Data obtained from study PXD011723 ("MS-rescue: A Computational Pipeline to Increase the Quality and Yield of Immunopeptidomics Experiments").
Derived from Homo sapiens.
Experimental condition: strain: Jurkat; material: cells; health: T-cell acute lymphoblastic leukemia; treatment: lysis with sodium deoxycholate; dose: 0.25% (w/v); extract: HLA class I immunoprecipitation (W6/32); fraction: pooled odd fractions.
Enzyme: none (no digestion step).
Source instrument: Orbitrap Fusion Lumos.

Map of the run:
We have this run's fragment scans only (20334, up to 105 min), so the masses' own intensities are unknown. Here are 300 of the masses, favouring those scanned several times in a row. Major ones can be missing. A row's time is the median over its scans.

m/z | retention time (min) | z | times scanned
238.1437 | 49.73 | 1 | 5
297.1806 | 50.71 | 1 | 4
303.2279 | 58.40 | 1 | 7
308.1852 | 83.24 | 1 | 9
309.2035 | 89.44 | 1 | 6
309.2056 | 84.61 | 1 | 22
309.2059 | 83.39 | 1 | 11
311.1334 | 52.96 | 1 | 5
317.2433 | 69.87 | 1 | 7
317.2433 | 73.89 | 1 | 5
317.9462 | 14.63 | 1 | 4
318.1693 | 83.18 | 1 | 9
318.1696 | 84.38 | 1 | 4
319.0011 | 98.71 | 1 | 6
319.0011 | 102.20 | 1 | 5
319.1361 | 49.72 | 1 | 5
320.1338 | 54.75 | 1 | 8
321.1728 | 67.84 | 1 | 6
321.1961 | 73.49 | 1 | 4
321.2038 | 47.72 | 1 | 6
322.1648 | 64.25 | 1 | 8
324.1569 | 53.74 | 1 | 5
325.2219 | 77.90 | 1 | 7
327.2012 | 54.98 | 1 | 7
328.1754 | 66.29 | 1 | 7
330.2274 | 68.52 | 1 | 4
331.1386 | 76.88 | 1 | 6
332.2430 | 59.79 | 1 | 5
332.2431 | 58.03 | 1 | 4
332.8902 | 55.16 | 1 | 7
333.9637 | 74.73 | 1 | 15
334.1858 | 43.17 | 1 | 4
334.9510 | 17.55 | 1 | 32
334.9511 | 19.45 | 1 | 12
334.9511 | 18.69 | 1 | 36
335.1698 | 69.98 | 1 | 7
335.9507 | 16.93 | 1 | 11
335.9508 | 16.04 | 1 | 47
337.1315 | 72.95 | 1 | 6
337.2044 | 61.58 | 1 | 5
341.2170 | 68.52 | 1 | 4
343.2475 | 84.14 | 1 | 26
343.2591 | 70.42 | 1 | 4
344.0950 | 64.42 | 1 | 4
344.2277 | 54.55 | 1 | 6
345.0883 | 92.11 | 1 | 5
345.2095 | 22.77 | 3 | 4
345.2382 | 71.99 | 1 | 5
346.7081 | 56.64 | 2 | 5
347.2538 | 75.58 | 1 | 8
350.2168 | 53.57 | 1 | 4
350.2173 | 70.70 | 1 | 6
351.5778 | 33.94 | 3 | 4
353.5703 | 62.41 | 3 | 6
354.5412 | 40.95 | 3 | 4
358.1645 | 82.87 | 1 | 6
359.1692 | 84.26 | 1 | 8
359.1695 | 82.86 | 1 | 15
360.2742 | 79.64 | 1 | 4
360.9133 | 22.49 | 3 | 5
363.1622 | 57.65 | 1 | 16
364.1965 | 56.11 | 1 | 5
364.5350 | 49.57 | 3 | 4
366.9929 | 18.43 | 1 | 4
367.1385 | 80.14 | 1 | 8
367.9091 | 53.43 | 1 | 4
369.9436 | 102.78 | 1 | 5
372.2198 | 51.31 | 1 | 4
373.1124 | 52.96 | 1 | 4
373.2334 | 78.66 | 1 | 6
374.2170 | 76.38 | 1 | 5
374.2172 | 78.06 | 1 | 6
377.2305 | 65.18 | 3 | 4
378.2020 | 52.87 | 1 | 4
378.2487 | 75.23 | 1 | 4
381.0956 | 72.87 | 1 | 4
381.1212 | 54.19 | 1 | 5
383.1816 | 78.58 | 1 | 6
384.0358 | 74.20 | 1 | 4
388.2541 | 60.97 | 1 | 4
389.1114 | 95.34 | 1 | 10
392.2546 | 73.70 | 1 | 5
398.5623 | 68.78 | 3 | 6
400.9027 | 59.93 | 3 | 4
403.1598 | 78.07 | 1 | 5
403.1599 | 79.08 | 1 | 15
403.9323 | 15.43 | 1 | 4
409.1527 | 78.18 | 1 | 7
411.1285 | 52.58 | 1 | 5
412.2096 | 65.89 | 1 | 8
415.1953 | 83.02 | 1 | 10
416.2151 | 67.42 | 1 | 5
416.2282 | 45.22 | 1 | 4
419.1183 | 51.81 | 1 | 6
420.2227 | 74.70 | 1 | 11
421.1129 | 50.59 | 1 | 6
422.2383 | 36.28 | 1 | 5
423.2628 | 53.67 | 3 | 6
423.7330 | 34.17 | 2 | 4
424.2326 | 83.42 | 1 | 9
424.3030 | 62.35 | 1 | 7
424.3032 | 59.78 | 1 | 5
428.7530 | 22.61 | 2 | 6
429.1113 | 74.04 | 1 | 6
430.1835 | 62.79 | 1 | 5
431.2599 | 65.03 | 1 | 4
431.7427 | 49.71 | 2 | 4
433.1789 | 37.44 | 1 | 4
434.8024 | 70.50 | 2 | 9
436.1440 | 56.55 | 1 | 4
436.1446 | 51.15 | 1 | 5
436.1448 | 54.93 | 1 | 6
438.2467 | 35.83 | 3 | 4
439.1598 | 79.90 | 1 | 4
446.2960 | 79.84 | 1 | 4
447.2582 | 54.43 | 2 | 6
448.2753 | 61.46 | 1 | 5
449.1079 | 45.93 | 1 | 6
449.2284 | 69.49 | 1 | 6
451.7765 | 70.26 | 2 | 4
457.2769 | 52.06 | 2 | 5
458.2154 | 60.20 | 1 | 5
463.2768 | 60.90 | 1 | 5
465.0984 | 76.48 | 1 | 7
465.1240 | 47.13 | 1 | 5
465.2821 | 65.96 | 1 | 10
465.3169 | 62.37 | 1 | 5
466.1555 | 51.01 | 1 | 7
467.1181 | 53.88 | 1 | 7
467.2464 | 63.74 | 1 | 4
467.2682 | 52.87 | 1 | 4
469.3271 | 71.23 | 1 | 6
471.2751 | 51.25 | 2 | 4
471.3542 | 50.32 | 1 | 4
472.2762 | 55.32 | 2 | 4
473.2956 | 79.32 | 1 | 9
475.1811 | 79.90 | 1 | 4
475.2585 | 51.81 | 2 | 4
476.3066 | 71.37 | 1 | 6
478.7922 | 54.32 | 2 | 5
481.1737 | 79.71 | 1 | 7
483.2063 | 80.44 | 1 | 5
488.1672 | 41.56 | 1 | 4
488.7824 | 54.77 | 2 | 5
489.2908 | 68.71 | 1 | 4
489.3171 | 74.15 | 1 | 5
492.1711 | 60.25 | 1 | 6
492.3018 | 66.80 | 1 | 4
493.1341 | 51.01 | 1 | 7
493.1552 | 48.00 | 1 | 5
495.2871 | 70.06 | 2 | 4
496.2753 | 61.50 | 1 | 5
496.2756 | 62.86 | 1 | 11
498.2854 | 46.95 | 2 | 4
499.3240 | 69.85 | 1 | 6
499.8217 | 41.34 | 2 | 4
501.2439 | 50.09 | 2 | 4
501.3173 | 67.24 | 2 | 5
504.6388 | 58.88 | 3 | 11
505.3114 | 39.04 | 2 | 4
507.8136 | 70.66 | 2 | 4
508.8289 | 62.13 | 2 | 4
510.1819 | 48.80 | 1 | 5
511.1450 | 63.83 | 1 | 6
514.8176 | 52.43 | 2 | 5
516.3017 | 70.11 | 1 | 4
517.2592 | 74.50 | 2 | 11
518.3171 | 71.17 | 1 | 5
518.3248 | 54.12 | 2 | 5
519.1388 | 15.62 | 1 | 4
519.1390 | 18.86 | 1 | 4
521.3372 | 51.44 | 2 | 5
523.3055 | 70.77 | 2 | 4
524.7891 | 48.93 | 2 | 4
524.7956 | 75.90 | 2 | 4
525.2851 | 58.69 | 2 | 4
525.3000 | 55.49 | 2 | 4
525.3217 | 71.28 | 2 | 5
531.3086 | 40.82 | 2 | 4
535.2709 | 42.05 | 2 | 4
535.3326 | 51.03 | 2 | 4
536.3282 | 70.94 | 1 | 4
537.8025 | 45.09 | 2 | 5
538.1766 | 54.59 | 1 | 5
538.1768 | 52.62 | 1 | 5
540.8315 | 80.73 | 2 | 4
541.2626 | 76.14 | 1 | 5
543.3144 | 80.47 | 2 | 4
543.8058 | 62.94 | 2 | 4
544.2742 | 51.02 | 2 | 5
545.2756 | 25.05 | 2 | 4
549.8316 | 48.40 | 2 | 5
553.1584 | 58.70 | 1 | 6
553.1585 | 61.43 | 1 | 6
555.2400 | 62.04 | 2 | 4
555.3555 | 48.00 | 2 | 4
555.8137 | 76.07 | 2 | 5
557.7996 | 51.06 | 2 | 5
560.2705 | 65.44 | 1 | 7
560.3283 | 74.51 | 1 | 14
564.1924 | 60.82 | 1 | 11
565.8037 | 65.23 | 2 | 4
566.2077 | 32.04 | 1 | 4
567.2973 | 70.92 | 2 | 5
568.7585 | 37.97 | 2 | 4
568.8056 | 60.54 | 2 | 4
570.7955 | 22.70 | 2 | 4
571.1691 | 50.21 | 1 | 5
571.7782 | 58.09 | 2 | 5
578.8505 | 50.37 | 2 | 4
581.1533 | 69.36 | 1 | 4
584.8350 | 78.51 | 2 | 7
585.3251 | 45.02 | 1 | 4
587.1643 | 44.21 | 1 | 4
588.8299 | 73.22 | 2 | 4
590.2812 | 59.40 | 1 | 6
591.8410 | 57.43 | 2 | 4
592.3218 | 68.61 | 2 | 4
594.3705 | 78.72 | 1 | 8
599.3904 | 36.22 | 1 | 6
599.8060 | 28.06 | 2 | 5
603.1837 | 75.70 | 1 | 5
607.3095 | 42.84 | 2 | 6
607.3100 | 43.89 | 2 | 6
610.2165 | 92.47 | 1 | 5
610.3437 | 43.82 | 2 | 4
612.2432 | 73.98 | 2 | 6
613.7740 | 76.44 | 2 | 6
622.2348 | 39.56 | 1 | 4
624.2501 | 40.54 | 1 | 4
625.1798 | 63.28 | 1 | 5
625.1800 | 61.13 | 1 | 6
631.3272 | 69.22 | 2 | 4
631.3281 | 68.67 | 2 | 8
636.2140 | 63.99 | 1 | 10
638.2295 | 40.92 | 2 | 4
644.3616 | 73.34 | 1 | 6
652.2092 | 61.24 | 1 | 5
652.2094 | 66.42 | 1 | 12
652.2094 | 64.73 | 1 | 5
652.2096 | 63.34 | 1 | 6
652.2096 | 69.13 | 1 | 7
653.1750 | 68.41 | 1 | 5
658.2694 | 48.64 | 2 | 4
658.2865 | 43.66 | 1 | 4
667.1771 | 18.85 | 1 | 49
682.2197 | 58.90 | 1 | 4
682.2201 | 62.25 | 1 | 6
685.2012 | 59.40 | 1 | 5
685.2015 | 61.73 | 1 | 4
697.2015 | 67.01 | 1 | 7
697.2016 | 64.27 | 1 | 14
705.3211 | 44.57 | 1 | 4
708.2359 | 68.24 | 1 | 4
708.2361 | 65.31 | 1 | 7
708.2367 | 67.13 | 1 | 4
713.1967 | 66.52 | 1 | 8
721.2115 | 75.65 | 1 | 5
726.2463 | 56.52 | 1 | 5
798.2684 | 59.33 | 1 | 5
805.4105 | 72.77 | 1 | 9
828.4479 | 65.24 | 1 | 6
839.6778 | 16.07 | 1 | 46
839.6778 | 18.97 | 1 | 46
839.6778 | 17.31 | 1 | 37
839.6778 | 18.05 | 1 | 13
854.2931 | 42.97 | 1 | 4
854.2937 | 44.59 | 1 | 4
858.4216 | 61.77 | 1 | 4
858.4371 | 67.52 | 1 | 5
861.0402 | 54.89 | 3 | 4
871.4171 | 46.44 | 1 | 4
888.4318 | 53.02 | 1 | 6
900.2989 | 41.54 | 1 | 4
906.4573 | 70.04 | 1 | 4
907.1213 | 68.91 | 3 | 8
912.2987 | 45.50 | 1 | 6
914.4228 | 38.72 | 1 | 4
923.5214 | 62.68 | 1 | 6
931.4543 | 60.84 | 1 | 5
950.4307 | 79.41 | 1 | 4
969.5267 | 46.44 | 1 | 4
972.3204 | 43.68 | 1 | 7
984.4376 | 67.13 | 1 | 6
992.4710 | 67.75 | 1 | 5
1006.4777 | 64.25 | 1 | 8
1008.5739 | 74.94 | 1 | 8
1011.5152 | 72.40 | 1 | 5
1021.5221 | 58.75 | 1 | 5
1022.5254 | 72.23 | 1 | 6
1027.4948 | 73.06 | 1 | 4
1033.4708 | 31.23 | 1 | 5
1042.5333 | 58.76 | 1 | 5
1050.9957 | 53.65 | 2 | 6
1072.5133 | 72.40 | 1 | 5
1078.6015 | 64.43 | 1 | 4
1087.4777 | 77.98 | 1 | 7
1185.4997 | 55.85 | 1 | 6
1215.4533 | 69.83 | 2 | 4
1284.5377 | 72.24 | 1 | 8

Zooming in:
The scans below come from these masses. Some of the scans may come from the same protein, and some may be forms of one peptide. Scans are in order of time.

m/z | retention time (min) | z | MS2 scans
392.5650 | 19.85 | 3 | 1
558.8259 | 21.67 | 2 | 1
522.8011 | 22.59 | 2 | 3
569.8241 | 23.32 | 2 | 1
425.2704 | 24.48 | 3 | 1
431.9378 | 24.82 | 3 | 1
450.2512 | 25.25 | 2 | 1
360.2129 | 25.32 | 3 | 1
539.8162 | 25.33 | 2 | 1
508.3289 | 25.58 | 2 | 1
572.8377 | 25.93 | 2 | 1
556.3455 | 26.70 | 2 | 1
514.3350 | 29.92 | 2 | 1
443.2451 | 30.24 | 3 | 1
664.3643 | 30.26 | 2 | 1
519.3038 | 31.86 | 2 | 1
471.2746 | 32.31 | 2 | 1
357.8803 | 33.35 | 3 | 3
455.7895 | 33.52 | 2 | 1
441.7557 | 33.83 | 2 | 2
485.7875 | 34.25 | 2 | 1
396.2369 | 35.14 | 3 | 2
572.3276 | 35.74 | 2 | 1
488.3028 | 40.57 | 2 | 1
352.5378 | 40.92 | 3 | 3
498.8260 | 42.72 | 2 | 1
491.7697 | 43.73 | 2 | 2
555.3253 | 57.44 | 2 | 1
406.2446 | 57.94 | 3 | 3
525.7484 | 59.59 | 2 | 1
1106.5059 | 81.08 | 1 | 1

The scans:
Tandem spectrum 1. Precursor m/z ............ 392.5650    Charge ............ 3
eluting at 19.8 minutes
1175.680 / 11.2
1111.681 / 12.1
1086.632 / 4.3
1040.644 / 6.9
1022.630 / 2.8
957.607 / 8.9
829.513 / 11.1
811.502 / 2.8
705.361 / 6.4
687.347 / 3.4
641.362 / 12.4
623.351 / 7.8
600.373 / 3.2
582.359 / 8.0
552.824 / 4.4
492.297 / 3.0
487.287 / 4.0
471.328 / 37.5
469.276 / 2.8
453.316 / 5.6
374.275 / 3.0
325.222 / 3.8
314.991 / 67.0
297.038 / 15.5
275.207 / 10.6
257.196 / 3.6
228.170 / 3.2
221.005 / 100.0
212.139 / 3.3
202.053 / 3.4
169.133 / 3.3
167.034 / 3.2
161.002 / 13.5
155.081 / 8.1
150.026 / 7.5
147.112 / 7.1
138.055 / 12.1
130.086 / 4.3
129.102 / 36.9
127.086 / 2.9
Candidate: AM[Oxidation]KTKEPVKK
Confidence: 0.99
Source protein: Heterogeneous nuclear ribonucleoprotein D0 (HNRNPD, Q14103)
Assigned peaks:
y1-H2O: 129.102
y1-NH3: 130.086
y1: 147.112
b2-CH4SO: 155.081
y2-H2O: 257.196
y2: 275.207
internal-PVK: 325.222
y3: 374.275
y4-H2O: 453.316
y4: 471.328
internal-KTKE: 487.287
y9 2+: 552.824
y5-H2O: 582.359
y5: 600.373
b6-CH4SO: 641.362
b6-H2O: 687.347
b6: 705.361
y7-H2O: 811.502
y7: 829.513
y8: 957.607
y9-CH4SO: 1040.644
y9-H2O: 1086.632
precursor: 1175.680

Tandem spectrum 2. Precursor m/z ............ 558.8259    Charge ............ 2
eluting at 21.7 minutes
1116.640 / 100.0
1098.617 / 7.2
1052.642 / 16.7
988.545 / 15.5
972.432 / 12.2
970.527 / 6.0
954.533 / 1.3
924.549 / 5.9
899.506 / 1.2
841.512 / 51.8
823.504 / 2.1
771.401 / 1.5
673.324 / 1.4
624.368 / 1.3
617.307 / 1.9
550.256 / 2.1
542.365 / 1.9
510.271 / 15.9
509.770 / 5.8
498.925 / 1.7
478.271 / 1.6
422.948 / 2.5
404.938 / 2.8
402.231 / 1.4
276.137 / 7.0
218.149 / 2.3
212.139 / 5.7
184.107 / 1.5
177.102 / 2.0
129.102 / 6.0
Candidate: KM[Oxidation]PTTPVKAK
Confidence: 0.99
Source protein: TBC1 domain family member 22A (TBC1D22A, Q8WUA7)
Assigned peaks:
y1-H2O: 129.102
b2-CH4SO: 212.139
y2: 218.149
b2: 276.137
y5: 542.365
internal-PTTPVK: 624.368
b7: 771.401
y8-H2O: 823.504
y8: 841.512
b8: 899.506
y9-CH4SO: 924.549
b9: 970.527
y9: 988.545
precursor: 1116.640

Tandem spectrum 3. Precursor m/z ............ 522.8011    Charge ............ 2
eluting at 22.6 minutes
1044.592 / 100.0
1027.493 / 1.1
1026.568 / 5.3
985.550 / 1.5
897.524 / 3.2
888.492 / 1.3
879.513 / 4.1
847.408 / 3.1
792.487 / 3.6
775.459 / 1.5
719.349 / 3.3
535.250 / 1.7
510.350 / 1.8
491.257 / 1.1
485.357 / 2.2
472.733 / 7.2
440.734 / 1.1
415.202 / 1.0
Candidate: RPKKPGQSF
Confidence: 0.90
Source protein: U2 snRNP-associated SURP motif-containing protein (U2SURP, O15042)
Assigned peaks:
b4: 510.350
y5: 535.250
b7-NH3: 775.459
b7: 792.487
b8: 879.513
y8: 888.492
precursor: 1044.592

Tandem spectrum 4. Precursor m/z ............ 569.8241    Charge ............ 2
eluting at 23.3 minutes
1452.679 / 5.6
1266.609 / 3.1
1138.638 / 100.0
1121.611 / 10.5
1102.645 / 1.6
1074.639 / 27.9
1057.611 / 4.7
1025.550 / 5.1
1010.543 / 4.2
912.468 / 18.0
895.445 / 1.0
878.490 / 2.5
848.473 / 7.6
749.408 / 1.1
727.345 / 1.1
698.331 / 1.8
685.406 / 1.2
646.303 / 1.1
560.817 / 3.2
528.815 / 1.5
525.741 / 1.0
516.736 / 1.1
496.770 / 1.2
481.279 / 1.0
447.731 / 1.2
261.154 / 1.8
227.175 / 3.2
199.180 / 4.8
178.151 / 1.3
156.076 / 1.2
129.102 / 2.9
Candidate: ILYGRM[Oxidation]KNK
Confidence: 0.99
Source protein: Small subunit processome component 20 homolog (UTP20, O75691)
Assigned peaks:
y1-H2O: 129.102
a2: 199.180
b2: 227.175
y2: 261.154
b8 2+: 496.770
precursor-H2O 2+: 560.817
y6-CH4SO: 685.406
y6: 749.408
y7-CH4SO: 848.473
b7: 878.490
y7-NH3: 895.445
y7: 912.468
y8: 1025.550
precursor: 1138.638

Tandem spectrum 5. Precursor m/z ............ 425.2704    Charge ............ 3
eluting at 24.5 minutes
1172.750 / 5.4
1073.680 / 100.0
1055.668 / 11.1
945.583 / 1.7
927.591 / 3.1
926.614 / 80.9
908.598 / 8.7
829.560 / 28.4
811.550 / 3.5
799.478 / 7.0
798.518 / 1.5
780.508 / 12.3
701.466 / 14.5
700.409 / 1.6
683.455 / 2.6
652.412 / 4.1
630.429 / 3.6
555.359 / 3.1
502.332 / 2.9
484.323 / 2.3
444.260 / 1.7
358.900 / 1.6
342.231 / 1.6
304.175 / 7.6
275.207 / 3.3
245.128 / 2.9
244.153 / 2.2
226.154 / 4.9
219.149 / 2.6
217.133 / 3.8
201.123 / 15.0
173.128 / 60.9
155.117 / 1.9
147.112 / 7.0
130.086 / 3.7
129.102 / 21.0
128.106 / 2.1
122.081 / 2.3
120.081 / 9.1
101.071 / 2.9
Candidate: TVFPKAKQVKK
Confidence: 0.99
Source protein: Nucleolar RNA helicase 2 (DDX21, Q9NR30)
Assigned peaks:
immonium Q: 101.071
immonium F: 120.081
y1-H2O: 129.102
y1-NH3: 130.086
y1: 147.112
a2: 173.128
b2: 201.123
internal-FP-CO: 217.133
internal-PK: 226.154
internal-FP: 245.128
y2: 275.207
internal-FPKA: 444.260
y4-H2O: 484.323
y4: 502.332
y5: 630.429
internal-PKAKQV: 652.412
y6: 701.466
y7: 829.560
y8: 926.614
y9: 1073.680
y10: 1172.750

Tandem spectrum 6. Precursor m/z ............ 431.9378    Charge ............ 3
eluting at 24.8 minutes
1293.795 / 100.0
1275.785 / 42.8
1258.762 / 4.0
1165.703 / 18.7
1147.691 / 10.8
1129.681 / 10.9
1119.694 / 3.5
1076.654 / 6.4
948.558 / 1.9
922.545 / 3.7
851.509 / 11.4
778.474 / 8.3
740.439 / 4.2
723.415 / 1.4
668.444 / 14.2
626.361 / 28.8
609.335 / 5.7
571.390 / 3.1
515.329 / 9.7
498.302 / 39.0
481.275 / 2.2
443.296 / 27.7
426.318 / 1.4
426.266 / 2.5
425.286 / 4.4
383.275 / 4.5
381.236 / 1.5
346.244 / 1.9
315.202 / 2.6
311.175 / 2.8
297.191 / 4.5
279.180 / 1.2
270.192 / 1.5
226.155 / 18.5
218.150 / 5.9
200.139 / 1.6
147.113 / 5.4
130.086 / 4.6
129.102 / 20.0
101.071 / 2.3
Candidate: RLLDQPKPKAK
Confidence: 0.99
Source protein: FERM, ARHGEF and pleckstrin domain-containing protein 2 (FARP2, O94887)
Assigned peaks:
immonium Q: 101.071
y1-H2O: 129.102
y1-NH3: 130.086
y1: 147.113
y2-H2O: 200.139
y2: 218.150
internal-PK: 226.155
b2: 270.192
internal-PKA: 297.191
y3: 346.244
b3: 383.275
y4-H2O: 425.286
y4: 443.296
b4-NH3: 481.275
b4: 498.302
y5: 571.390
b5-NH3: 609.335
b5: 626.361
y6: 668.444
b6: 723.415
b7: 851.509
b8: 948.558
b9: 1076.654
y10-H2O: 1119.694
b10-H2O: 1129.681
b10: 1147.691
precursor: 1293.795

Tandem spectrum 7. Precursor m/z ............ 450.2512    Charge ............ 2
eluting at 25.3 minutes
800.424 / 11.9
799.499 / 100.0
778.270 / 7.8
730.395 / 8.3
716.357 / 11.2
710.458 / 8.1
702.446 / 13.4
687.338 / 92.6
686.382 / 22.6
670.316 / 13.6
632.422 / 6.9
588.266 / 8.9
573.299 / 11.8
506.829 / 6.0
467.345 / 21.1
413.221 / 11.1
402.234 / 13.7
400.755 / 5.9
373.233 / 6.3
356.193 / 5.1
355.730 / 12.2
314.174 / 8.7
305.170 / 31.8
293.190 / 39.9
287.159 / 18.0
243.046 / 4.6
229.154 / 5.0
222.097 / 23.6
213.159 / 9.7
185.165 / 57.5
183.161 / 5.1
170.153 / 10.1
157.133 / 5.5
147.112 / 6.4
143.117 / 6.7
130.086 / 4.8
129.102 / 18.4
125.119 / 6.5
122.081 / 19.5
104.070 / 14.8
Candidate: VINGNPASK
Confidence: 0.99
Source protein: Lysine-specific demethylase 3A (KDM3A, Q9Y4C1)
Assigned peaks:
y1-H2O: 129.102
y1-NH3: 130.086
y1: 147.112
a2: 185.165
b2: 213.159
y4: 402.234
y6: 573.299
y7-NH3: 670.316
y7: 687.338
y8: 800.424

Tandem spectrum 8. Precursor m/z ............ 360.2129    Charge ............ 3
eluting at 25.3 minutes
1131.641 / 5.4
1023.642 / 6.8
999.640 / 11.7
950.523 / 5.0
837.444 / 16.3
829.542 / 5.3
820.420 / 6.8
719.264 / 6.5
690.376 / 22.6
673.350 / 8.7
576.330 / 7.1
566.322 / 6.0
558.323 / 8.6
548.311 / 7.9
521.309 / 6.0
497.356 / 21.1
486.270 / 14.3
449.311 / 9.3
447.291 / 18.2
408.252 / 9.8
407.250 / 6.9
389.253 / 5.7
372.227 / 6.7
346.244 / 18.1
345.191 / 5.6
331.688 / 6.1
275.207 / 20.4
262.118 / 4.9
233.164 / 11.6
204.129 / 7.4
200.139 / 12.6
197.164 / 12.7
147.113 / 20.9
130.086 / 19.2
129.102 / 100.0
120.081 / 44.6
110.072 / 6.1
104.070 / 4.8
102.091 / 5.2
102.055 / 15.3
Candidate: KLFNETAKK
Confidence: 0.99
Source protein: Small kinetochore-associated protein (KNSTRN, Q9Y448)
Assigned peaks:
immonium E: 102.055
immonium F: 120.081
y1-H2O: 129.102
y1-NH3: 130.086
y1: 147.113
internal-AK: 200.139
internal-FN: 262.118
y2: 275.207
y3: 346.244
b3-NH3: 372.227
b3: 389.253
y4: 447.291
b4-NH3: 486.270
y5-H2O: 558.323
y5: 576.330
y6-NH3: 673.350
y6: 690.376
y7-NH3: 820.420
y7: 837.444
y8: 950.523

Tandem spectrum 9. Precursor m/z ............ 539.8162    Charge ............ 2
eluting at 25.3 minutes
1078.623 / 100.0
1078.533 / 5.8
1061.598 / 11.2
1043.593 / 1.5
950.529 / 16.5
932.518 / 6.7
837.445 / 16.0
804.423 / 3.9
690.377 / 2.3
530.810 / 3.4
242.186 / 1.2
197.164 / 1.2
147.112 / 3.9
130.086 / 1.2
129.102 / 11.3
The same neutral mass as scan 8, in a different charge state and at about the same time. The peaks in common include scan 8's y1, y6, y7 and y8.
Candidate: KLFNETAKK
Confidence: 0.99
Source protein: Small kinetochore-associated protein (KNSTRN, Q9Y448)
Assigned peaks:
y1-H2O: 129.102
y1-NH3: 130.086
y1: 147.112
b2: 242.186
precursor-H2O 2+: 530.810
y6: 690.377
b7: 804.423
y7: 837.445
b8: 932.518
y8: 950.529
precursor: 1078.623

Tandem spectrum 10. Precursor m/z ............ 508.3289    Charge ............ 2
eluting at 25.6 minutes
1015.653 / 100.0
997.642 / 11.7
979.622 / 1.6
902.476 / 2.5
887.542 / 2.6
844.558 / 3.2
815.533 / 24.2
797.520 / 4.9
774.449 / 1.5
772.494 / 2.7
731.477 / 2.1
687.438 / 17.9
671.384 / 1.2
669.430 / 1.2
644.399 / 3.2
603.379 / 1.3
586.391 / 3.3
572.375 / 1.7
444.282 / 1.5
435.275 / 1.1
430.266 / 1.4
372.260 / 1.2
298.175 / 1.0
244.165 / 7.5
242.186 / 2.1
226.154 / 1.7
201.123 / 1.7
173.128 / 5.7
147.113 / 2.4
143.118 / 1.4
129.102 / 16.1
Candidate: SLKTTLKPK
Confidence: 0.99
Source protein: SIN3-HDAC complex-associated factor (SINHCAF, Q9NP50)
Assigned peaks:
y1-H2O: 129.102
y1: 147.113
a2: 173.128
b2: 201.123
y2-H2O: 226.154
y2: 244.165
y3: 372.260
b4: 430.266
b8 2+: 435.275
internal-LKTT: 444.282
y5: 586.391
b6: 644.399
y6-H2O: 669.430
y6: 687.438
b7: 772.494
y7-H2O: 797.520
y7: 815.533
precursor: 1015.653

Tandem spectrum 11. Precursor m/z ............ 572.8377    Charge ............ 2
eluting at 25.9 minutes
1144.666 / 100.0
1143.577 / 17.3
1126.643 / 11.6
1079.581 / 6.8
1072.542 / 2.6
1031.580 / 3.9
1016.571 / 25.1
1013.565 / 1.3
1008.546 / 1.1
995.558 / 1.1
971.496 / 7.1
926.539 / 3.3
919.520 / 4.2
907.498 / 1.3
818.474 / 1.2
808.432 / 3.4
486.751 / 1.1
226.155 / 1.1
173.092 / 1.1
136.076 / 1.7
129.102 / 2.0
Candidate: KPTSERKVSL
Confidence: 0.99
Source protein: Kinetochore protein NDC80 homolog (NDC80, O14777)
Assigned peaks:
b2: 226.155
y7: 818.474
y8: 919.520
b8: 926.539
b9-H2O: 995.558
b9: 1013.565
y9: 1016.571
precursor: 1144.666

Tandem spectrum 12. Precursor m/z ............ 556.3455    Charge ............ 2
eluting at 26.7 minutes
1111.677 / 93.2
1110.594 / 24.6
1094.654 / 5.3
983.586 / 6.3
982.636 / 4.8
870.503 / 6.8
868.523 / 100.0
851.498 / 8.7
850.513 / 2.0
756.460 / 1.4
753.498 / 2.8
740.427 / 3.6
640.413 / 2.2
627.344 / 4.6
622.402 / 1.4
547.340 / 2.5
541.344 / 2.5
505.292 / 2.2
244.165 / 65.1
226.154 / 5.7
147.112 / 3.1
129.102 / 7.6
Candidate: KLNGKVIDPK
Confidence: 0.99
Source protein: Heterogeneous nuclear ribonucleoprotein D0 (HNRNPD, Q14103)
Assigned peaks:
y1-H2O: 129.102
y1: 147.112
y2-H2O: 226.154
y2: 244.165
b5: 541.344
precursor-H2O 2+: 547.340
b6-H2O: 622.402
b6: 640.413
b7: 753.498
y7: 756.460
b8-H2O: 850.513
b8-NH3: 851.498
b8: 868.523
y8: 870.503
y9: 983.586
precursor: 1111.677

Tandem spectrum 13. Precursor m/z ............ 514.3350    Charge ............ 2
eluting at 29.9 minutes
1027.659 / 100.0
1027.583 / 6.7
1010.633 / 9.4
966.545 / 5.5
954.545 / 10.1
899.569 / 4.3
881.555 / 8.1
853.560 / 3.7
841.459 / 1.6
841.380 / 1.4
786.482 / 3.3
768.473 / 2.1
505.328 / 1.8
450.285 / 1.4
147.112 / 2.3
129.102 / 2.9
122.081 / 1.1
Candidate: KIERAIGLK
Confidence: 0.90
Source protein: Endothelial differentiation-related factor 1 (EDF1, O60869)
Assigned peaks:
y1-H2O: 129.102
y1: 147.112
y8 2+: 450.285
precursor-H2O 2+: 505.328
b7: 768.473
y7: 786.482
a8: 853.560
b8: 881.555
y8: 899.569
precursor: 1027.659

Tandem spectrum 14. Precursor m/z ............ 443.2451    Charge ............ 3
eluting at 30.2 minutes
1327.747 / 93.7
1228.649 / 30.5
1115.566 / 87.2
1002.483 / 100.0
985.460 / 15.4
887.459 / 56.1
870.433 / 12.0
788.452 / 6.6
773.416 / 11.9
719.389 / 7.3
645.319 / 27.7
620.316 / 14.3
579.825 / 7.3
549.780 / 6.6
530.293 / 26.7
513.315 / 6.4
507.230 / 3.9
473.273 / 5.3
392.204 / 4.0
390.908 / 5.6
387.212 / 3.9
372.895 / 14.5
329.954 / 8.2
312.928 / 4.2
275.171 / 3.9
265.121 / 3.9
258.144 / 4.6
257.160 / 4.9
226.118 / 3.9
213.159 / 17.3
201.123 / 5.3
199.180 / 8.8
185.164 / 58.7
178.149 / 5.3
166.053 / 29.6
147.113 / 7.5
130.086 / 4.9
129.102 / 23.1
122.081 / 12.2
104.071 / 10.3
Candidate: VIIDNKDGPTQK
Confidence: 0.99
Source protein: Gamma-secretase subunit APH-1B (APH1B, Q8WW43)
Assigned peaks:
y1-H2O: 129.102
y1-NH3: 130.086
y1: 147.113
a2: 185.164
b2: 213.159
y2-H2O: 257.160
y2-NH3: 258.144
y2: 275.171
y7 2+: 387.212
y4: 473.273
y5: 530.293
y10-NH3 2+: 549.780
y6: 645.319
y7: 773.416
y8-NH3: 870.433
y8: 887.459
y9-NH3: 985.460
y9: 1002.483
y10: 1115.566
y11: 1228.649

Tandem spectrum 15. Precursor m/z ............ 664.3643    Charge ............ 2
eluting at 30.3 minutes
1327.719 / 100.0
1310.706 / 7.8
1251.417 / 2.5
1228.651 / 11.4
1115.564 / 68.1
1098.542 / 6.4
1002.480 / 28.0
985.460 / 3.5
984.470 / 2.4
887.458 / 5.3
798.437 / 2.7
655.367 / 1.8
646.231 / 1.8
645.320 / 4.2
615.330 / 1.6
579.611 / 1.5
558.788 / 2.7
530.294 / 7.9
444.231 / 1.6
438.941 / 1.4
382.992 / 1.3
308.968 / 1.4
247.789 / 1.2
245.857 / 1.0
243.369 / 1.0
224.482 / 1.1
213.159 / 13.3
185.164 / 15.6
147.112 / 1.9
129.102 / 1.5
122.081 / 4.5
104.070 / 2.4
Same neutral mass as scan 14, in a different charge state and at about the same time. Recurring here: that scan's b2, y1, y5, y6, y8, y9, y10 and y11.
Candidate: VIIDNKDGPTQK
Confidence: 0.99
Source protein: Gamma-secretase subunit APH-1B (APH1B, Q8WW43)
Assigned peaks:
y1-H2O: 129.102
y1: 147.112
a2: 185.164
b2: 213.159
y8 2+: 444.231
y5: 530.294
y6: 645.320
precursor-H2O 2+: 655.367
b7: 798.437
y8: 887.458
y9-H2O: 984.470
y9-NH3: 985.460
y9: 1002.480
y10-NH3: 1098.542
y10: 1115.564
y11: 1228.651
precursor: 1327.719

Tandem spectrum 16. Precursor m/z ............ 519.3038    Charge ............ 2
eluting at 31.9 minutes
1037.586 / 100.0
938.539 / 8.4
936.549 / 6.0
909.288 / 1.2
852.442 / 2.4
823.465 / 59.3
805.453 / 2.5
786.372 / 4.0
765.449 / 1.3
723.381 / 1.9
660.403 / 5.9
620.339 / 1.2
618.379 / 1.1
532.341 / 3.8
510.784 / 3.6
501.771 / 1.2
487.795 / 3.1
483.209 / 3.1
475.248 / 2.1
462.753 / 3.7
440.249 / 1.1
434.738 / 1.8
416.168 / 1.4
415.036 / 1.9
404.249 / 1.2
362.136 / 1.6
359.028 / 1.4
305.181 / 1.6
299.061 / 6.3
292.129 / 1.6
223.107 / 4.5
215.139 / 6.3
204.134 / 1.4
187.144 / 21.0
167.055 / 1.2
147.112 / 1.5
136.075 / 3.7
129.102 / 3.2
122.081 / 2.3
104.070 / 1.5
Candidate: TIYQKVTGK
Confidence: 0.99
Source protein: Haloacid dehalogenase-like hydrolase domain-containing 5 (HDHD5, Q9BXW7)
Assigned peaks:
y1-H2O: 129.102
immonium Y: 136.075
y1: 147.112
a2: 187.144
y2: 204.134
b2: 215.139
internal-YQ: 292.129
y3: 305.181
y4: 404.249
precursor-NH3 2+: 510.784
y5: 532.341
y6: 660.403
y7-H2O: 805.453
y7: 823.465
y8: 936.549

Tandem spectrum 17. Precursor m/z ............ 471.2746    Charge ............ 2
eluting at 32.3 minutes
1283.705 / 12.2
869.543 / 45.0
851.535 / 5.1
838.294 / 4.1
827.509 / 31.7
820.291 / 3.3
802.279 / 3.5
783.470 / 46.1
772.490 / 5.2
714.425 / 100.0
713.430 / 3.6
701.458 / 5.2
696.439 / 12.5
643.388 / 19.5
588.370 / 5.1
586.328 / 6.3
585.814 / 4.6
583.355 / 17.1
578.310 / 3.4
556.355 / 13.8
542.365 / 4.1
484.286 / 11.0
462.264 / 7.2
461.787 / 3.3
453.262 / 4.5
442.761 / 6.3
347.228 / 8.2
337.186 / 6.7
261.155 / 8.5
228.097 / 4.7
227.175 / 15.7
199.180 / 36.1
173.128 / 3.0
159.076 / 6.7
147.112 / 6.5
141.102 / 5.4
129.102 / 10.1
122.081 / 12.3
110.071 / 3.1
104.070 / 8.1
Candidate: GTSLVHSLK
Confidence: 0.99
Source protein: Protein Jade-1 (JADE1, Q6IE81)
Assigned peaks:
immonium H: 110.071
y1-H2O: 129.102
y1: 147.112
b2: 159.076
b3-H2O: 228.097
y3: 347.228
y8 2+: 442.761
precursor-H2O 2+: 462.264
y4: 484.286
y5: 583.355
y6: 696.439
y7: 783.470

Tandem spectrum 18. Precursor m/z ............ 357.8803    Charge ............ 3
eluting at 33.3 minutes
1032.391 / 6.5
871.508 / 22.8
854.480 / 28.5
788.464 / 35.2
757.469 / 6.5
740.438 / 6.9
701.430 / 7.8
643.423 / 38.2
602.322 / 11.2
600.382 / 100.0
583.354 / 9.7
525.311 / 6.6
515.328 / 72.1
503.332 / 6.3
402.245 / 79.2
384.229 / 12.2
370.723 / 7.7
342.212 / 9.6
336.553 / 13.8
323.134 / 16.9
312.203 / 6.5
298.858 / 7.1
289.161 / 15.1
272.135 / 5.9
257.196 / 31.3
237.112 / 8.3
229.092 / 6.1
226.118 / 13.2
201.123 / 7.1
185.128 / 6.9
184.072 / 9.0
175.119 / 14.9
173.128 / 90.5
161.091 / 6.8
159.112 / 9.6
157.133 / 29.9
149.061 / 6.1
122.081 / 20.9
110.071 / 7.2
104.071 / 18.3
Candidate: SLNNKILNR
Confidence: 0.99
Source protein: RecQ-mediated genome instability protein 1 (RMI1, Q9H9A7)
Assigned peaks:
a2: 173.128
y1: 175.119
b2: 201.123
internal-NN: 229.092
y2-NH3: 272.135
y2: 289.161
y6-NH3 2+: 370.723
y3: 402.245
y4: 515.328
y5: 643.423
y6-NH3: 740.438
y6: 757.469
y7-NH3: 854.480
y7: 871.508
Likely also present: ALVSTPVRTK, charge 3, m/z 357.89; its peaks: b2 185.128, y4 503.332, y5 600.382, y6 701.430, y7 788.464

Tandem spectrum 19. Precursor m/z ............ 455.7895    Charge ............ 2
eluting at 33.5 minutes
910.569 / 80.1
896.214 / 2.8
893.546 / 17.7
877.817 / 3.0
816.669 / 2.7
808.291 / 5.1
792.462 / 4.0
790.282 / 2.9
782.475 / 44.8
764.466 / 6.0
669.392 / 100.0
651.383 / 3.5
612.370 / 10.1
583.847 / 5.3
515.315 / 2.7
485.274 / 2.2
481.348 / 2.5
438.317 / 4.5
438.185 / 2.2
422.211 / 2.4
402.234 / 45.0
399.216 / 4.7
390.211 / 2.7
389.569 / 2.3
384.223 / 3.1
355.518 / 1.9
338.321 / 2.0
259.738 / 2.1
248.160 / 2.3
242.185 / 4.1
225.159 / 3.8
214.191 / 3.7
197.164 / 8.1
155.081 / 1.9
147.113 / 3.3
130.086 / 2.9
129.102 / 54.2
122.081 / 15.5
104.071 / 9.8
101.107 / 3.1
Candidate: KIGPLPGTK
Confidence: 0.99
Source protein: F-box only protein 5 (FBXO5, Q9UKT4)
Assigned peaks:
a1: 101.107
y1-H2O: 129.102
y1-NH3: 130.086
y1: 147.113
internal-GP: 155.081
a2: 214.191
b2-NH3: 225.159
b2: 242.185
y2: 248.160
y4-H2O: 384.223
y4: 402.234
y5: 515.315
y6: 612.370
y7-H2O: 651.383
y7: 669.392
b8: 764.466
y8: 782.475
precursor: 910.569

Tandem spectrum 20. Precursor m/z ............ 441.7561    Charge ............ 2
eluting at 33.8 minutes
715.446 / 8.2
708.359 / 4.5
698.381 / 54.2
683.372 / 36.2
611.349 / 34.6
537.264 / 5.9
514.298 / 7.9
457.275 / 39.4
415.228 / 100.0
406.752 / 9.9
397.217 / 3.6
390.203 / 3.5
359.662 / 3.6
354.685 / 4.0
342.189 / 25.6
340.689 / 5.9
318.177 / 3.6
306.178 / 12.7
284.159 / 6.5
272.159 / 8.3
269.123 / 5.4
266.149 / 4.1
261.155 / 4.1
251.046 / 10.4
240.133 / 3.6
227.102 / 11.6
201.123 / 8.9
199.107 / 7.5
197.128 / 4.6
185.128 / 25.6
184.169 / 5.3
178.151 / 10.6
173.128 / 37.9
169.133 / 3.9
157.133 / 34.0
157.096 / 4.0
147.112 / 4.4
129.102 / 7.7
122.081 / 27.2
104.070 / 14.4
Candidate: ALSPVPGNK
Confidence: 0.99
Source protein: T-cell surface protein tactile (CD96, P40200)
Assigned peaks:
y1-H2O: 129.102
y1: 147.112
a2: 157.133
internal-PV-CO: 169.133
internal-LS-CO: 173.128
b2: 185.128
internal-PV: 197.128
internal-LS: 201.123
y2: 261.155
internal-SPV-H2O: 266.149
internal-PGN: 269.123
b3: 272.159
internal-SPV: 284.159
y6 2+: 306.178
y3: 318.177
y7-H2O 2+: 340.689
y4-H2O: 397.217
y4: 415.228
y5: 514.298
y6: 611.349
y7: 698.381

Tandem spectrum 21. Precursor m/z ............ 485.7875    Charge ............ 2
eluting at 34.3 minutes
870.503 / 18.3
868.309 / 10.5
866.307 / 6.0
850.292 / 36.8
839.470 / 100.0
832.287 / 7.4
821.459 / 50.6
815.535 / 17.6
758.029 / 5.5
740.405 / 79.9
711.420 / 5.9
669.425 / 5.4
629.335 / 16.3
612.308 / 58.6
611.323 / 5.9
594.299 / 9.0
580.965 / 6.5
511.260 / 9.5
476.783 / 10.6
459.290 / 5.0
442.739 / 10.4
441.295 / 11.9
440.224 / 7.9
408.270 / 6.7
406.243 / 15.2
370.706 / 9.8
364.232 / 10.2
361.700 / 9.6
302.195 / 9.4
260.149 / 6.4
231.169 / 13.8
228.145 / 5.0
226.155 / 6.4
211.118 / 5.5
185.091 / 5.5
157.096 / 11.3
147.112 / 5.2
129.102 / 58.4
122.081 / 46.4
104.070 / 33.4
Candidate: ARPDATKVL
Confidence: 0.99
Source protein: Integrin alpha-L (ITGAL, P20701)
Assigned peaks:
b2-NH3: 211.118
b2: 228.145
y2: 231.169
b7-H2O 2+: 361.700
b7 2+: 370.706
b4: 440.224
precursor-H2O 2+: 476.783
b5: 511.260
b6-H2O: 594.299
b6: 612.308
b7: 740.405
b8-H2O: 821.459
b8: 839.470

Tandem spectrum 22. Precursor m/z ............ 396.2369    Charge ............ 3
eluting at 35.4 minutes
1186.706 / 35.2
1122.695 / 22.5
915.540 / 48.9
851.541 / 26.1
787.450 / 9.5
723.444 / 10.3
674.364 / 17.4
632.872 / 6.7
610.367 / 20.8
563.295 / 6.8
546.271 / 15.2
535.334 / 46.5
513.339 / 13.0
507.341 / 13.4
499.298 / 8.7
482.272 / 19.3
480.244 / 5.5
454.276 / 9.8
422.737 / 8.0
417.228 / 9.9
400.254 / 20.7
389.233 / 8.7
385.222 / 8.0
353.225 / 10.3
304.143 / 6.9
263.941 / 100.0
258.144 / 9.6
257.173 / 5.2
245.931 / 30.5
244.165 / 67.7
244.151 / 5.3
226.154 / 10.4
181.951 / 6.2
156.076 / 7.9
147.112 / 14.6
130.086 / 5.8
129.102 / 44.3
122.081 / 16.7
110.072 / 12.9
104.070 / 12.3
Candidate: RM[Oxidation]LEKLGVPK
Confidence: 0.99
Source protein: Allograft inflammatory factor 1 (AIF1, P55008)
Assigned peaks:
y1-H2O: 129.102
y1-NH3: 130.086
y1: 147.112
y2-H2O: 226.154
y2: 244.165
y5 2+: 257.173
b2: 304.143
b6-H2O 2+: 385.222
a3: 389.233
y4: 400.254
b3: 417.228
b7 2+: 422.737
b4-CH4SO: 482.272
y5: 513.339
b4: 546.271
b5-CH4SO: 610.367
b5: 674.364
b6: 787.450

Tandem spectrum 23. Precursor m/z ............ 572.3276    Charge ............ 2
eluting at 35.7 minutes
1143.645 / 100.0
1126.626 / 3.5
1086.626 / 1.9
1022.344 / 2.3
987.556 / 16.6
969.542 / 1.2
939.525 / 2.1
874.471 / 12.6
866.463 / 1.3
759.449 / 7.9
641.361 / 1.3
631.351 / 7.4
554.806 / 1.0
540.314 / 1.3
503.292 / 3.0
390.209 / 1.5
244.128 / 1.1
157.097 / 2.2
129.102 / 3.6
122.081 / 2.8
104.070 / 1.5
Candidate: GVLDKQITNR
Confidence: 0.99
Source protein: Outer kinetochore KNL1 complex subunit KNL1 (KNL1, Q8NG31)
Assigned peaks:
a2: 129.102
b2: 157.097
y3: 390.209
y4: 503.292
y5: 631.351
b6: 641.361
y6: 759.449
y7: 874.471
b9: 969.542
y8: 987.556
y9: 1086.626
precursor: 1143.645

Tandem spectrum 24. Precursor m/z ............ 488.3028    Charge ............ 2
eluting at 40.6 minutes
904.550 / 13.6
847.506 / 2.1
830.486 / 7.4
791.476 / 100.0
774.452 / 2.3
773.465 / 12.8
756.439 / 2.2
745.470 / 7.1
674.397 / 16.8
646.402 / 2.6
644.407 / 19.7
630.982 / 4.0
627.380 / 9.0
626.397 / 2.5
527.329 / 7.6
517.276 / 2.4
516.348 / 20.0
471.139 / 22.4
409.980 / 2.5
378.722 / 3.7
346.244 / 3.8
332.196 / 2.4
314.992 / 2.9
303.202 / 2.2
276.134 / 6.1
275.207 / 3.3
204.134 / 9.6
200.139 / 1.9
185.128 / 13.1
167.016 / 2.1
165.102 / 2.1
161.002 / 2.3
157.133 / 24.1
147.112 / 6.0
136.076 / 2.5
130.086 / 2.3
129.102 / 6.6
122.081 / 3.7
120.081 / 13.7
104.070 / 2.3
Candidate: ALFQGIAKK
Confidence: 0.99
Source protein: Peptidylprolyl isomerase domain and WD repeat-containing protein 1 (PPWD1, Q96BP3)
Assigned peaks:
immonium F: 120.081
y1-H2O: 129.102
y1-NH3: 130.086
y1: 147.112
a2: 157.133
b2: 185.128
internal-AK: 200.139
y2: 275.207
internal-FQ: 276.134
b3: 332.196
y3: 346.244
y5: 516.348
b5: 517.276
y6-NH3: 627.380
y6: 644.407
y7-NH3: 774.452
y7: 791.476

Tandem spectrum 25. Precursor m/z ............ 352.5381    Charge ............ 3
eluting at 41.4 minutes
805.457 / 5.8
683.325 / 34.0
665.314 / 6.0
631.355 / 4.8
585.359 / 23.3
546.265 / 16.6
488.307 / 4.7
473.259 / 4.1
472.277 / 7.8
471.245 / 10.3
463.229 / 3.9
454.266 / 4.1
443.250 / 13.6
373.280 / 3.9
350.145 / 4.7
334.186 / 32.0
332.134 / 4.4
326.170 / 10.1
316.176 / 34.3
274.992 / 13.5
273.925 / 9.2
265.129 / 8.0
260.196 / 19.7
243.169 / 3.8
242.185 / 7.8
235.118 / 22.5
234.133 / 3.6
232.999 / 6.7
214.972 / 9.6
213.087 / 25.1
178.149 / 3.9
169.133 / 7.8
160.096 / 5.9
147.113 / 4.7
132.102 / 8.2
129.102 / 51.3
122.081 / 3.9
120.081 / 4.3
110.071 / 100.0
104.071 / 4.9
Candidate: HPVHPDIKL
Confidence: 0.99
Source protein: E3 SUMO-protein ligase PIAS1 (PIAS1, O75925)
Assigned peaks:
immonium H: 110.071
y1: 132.102
internal-PD: 213.087
b2: 235.118
y2-H2O: 242.185
y2-NH3: 243.169
y2: 260.196
b3-H2O: 316.176
internal-PDI: 326.170
b3: 334.186
internal-HPD: 350.145
y3: 373.280
a4: 443.250
internal-PDIK: 454.266
internal-HPDI: 463.229
b4: 471.245
y4: 488.307
internal-PVHPD: 546.265
y5: 585.359
b6-H2O: 665.314
b6: 683.325

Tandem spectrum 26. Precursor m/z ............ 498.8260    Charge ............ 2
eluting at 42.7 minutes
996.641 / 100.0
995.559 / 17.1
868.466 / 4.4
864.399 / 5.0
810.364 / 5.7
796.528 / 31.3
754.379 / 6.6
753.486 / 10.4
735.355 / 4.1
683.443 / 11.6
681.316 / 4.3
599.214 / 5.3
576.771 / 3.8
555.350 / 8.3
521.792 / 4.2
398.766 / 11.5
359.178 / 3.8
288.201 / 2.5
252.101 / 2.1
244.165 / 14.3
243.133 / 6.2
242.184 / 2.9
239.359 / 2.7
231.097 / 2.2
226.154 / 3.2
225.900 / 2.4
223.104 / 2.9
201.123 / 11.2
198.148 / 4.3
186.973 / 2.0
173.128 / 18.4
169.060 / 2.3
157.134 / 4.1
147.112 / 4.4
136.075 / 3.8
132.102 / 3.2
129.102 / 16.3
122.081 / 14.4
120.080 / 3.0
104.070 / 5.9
Candidate: SILKTPLPK
Confidence: 0.99
Source protein: U2 snRNP-associated SURP motif-containing protein (U2SURP, O15042)
Assigned peaks:
y1-H2O: 129.102
y1: 147.112
a2: 173.128
b2: 201.123
y2-H2O: 226.154
y2: 244.165
y7 2+: 398.766
y5: 555.350
y6: 683.443
b7: 753.486
y7: 796.528
precursor: 996.641

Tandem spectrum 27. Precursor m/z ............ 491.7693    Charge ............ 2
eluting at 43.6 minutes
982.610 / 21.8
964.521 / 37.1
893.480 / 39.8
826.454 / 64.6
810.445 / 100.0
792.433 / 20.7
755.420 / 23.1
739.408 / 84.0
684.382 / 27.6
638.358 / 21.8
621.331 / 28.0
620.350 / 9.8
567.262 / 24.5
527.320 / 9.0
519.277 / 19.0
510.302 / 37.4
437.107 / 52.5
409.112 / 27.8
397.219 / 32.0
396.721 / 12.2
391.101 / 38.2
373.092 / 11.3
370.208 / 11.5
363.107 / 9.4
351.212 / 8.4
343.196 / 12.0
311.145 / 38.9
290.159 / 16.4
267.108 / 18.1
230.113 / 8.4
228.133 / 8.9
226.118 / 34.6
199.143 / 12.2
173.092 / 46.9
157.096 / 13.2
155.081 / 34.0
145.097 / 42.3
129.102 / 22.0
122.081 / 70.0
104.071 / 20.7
Candidate: ATATQLLQH
Confidence: 0.99
Source protein: Serine/threonine-protein kinase 4 (STK4, Q13043) (or a close relative)
Assigned peaks:
a2: 145.097
b2-H2O: 155.081
b2: 173.092
b3-H2O: 226.118
internal-TQ: 230.113
y2-NH3: 267.108
internal-TQL: 343.196
y6 2+: 370.208
y7-H2O 2+: 396.721
y3: 397.219
y4: 510.302
y5-NH3: 621.331
y5: 638.358
y6: 739.408
y7-H2O: 792.433
y7: 810.445
y8-H2O: 893.480

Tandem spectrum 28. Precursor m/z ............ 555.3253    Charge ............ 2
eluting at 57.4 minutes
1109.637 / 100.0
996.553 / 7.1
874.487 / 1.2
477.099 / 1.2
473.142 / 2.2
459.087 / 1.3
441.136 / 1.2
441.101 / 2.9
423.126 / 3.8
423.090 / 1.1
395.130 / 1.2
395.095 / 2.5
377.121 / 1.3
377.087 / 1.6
Candidate: not identified

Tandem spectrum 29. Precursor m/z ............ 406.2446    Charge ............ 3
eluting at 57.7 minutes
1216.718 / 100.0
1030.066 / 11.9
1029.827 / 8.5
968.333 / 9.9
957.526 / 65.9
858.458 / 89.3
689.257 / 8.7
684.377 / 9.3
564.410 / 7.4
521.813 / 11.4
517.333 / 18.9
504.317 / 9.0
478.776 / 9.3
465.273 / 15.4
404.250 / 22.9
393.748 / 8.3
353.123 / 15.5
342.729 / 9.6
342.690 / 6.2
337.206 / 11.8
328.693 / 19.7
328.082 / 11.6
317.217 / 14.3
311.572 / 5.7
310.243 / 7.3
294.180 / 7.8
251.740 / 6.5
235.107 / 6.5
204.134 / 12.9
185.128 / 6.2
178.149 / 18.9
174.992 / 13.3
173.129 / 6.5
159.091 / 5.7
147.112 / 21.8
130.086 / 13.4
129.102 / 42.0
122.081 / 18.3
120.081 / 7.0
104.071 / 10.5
Candidate: no peptide assigned

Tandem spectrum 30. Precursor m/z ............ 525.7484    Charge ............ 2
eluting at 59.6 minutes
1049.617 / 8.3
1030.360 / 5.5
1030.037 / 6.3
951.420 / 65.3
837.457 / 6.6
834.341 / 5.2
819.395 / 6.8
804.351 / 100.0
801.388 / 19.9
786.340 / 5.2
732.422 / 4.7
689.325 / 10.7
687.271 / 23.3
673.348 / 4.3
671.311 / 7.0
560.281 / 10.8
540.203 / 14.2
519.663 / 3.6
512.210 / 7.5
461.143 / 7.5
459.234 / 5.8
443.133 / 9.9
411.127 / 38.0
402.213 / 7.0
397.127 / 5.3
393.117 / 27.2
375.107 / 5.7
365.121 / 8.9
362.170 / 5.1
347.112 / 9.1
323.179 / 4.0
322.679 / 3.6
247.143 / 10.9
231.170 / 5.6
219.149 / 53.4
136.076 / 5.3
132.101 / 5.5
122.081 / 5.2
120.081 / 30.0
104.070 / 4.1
Candidate: VFDETGHFV
Confidence: 0.99
Source protein: Peptidylprolyl isomerase domain and WD repeat-containing protein 1 (PPWD1, Q96BP3)
Assigned peaks:
immonium F: 120.081
a2: 219.149
b2: 247.143
b3: 362.170
y3: 402.213
y4: 459.234
y5: 560.281
y6-H2O: 671.311
y6: 689.325
b7: 786.340
y7: 804.351
y8: 951.420

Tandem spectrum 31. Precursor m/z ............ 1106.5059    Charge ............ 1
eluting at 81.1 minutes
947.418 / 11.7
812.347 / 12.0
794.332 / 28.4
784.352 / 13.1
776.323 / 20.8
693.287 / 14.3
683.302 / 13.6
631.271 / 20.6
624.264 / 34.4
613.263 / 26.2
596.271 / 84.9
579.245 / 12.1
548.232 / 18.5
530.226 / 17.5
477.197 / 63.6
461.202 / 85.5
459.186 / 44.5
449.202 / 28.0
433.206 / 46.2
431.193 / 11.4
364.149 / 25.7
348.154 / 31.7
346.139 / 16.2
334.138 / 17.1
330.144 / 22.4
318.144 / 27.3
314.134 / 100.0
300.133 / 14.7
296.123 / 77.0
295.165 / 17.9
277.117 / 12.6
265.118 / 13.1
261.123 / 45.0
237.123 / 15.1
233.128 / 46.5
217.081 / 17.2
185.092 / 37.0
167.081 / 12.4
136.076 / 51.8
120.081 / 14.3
Candidate: YPSEFSTYL
Confidence: 0.99
Source protein: Casein kinase I isoform epsilon (CSNK1E, P49674)
Assigned peaks:
immonium F: 120.081
immonium Y: 136.076
a2: 233.128
b2: 261.123
y2: 295.165
internal-PSE-H2O: 296.123
internal-PSE: 314.134
internal-SEF-H2O: 346.139
b3: 348.154
internal-SEF: 364.149
a4: 449.202
b4-H2O: 459.186
internal-PSEF: 461.202
b4: 477.197
internal-PSEFS: 548.232
a5: 596.271
b5: 624.264
b6-H2O: 693.287
a7: 784.352
b7-H2O: 794.332
b7: 812.347

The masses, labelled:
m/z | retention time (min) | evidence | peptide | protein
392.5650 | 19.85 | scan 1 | AM[Oxidation]KTKEPVKK | HNRNPD
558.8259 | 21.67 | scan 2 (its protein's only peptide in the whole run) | KM[Oxidation]PTTPVKAK | TBC1D22A (rests on one peptide)
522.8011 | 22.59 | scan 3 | RPKKPGQSF | U2SURP
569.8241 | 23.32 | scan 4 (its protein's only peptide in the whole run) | ILYGRM[Oxidation]KNK | UTP20 (rests on one peptide)
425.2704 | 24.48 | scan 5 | TVFPKAKQVKK | DDX21
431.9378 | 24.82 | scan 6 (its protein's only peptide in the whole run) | RLLDQPKPKAK | FARP2 (rests on one peptide)
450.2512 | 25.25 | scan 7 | VINGNPASK | KDM3A
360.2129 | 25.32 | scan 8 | KLFNETAKK | KNSTRN
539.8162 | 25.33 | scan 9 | KLFNETAKK | KNSTRN
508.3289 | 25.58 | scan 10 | SLKTTLKPK | SINHCAF
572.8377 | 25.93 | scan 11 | KPTSERKVSL | NDC80
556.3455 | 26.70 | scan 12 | KLNGKVIDPK | HNRNPD
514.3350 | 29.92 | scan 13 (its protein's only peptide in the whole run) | KIERAIGLK | EDF1 (rests on one peptide)
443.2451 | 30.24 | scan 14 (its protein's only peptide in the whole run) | VIIDNKDGPTQK | APH1B (rests on one peptide)
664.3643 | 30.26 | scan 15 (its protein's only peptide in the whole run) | VIIDNKDGPTQK | APH1B (rests on one peptide)
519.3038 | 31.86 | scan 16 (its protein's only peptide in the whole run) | TIYQKVTGK | HDHD5 (rests on one peptide)
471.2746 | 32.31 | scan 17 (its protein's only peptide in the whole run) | GTSLVHSLK | JADE1 (rests on one peptide)
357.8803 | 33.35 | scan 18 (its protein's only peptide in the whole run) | SLNNKILNR | RMI1 (rests on one peptide)
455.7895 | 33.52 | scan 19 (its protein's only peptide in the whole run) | KIGPLPGTK | FBXO5 (rests on one peptide)
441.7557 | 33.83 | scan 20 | ALSPVPGNK | CD96
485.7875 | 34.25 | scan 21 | ARPDATKVL | ITGAL
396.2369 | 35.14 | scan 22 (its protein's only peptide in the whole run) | RM[Oxidation]LEKLGVPK | AIF1 (rests on one peptide)
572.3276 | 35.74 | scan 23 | GVLDKQITNR | KNL1
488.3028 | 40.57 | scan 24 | ALFQGIAKK | PPWD1
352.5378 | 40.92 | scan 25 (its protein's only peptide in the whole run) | HPVHPDIKL | PIAS1 (rests on one peptide)
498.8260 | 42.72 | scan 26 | SILKTPLPK | U2SURP
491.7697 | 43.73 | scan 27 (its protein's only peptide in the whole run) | ATATQLLQH | STK4 (or a close relative) (rests on one peptide)
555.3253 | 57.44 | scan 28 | unlabelled | -
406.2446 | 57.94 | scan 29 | unlabelled | -
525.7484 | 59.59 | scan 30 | VFDETGHFV | PPWD1
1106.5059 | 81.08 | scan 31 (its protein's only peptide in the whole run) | YPSEFSTYL | CSNK1E (rests on one peptide)

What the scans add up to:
- Scans 1 and 12: 2 peptides of Heterogeneous nuclear ribonucleoprotein D0 (HNRNPD, Q14103). These scans cover residues 161-170 and 174-183 of its 355 residues.
- Scans 3 and 26: 2 peptides of U2 snRNP-associated SURP motif-containing protein (U2SURP, O15042). These scans cover residues 582-590 and 863-871 of its 1029 residues.
- Scans 24 and 30: 2 peptides of Peptidylprolyl isomerase domain and WD repeat-containing protein 1 (PPWD1, Q96BP3). These scans cover residues 362-370 and 404-412 of its 646 residues.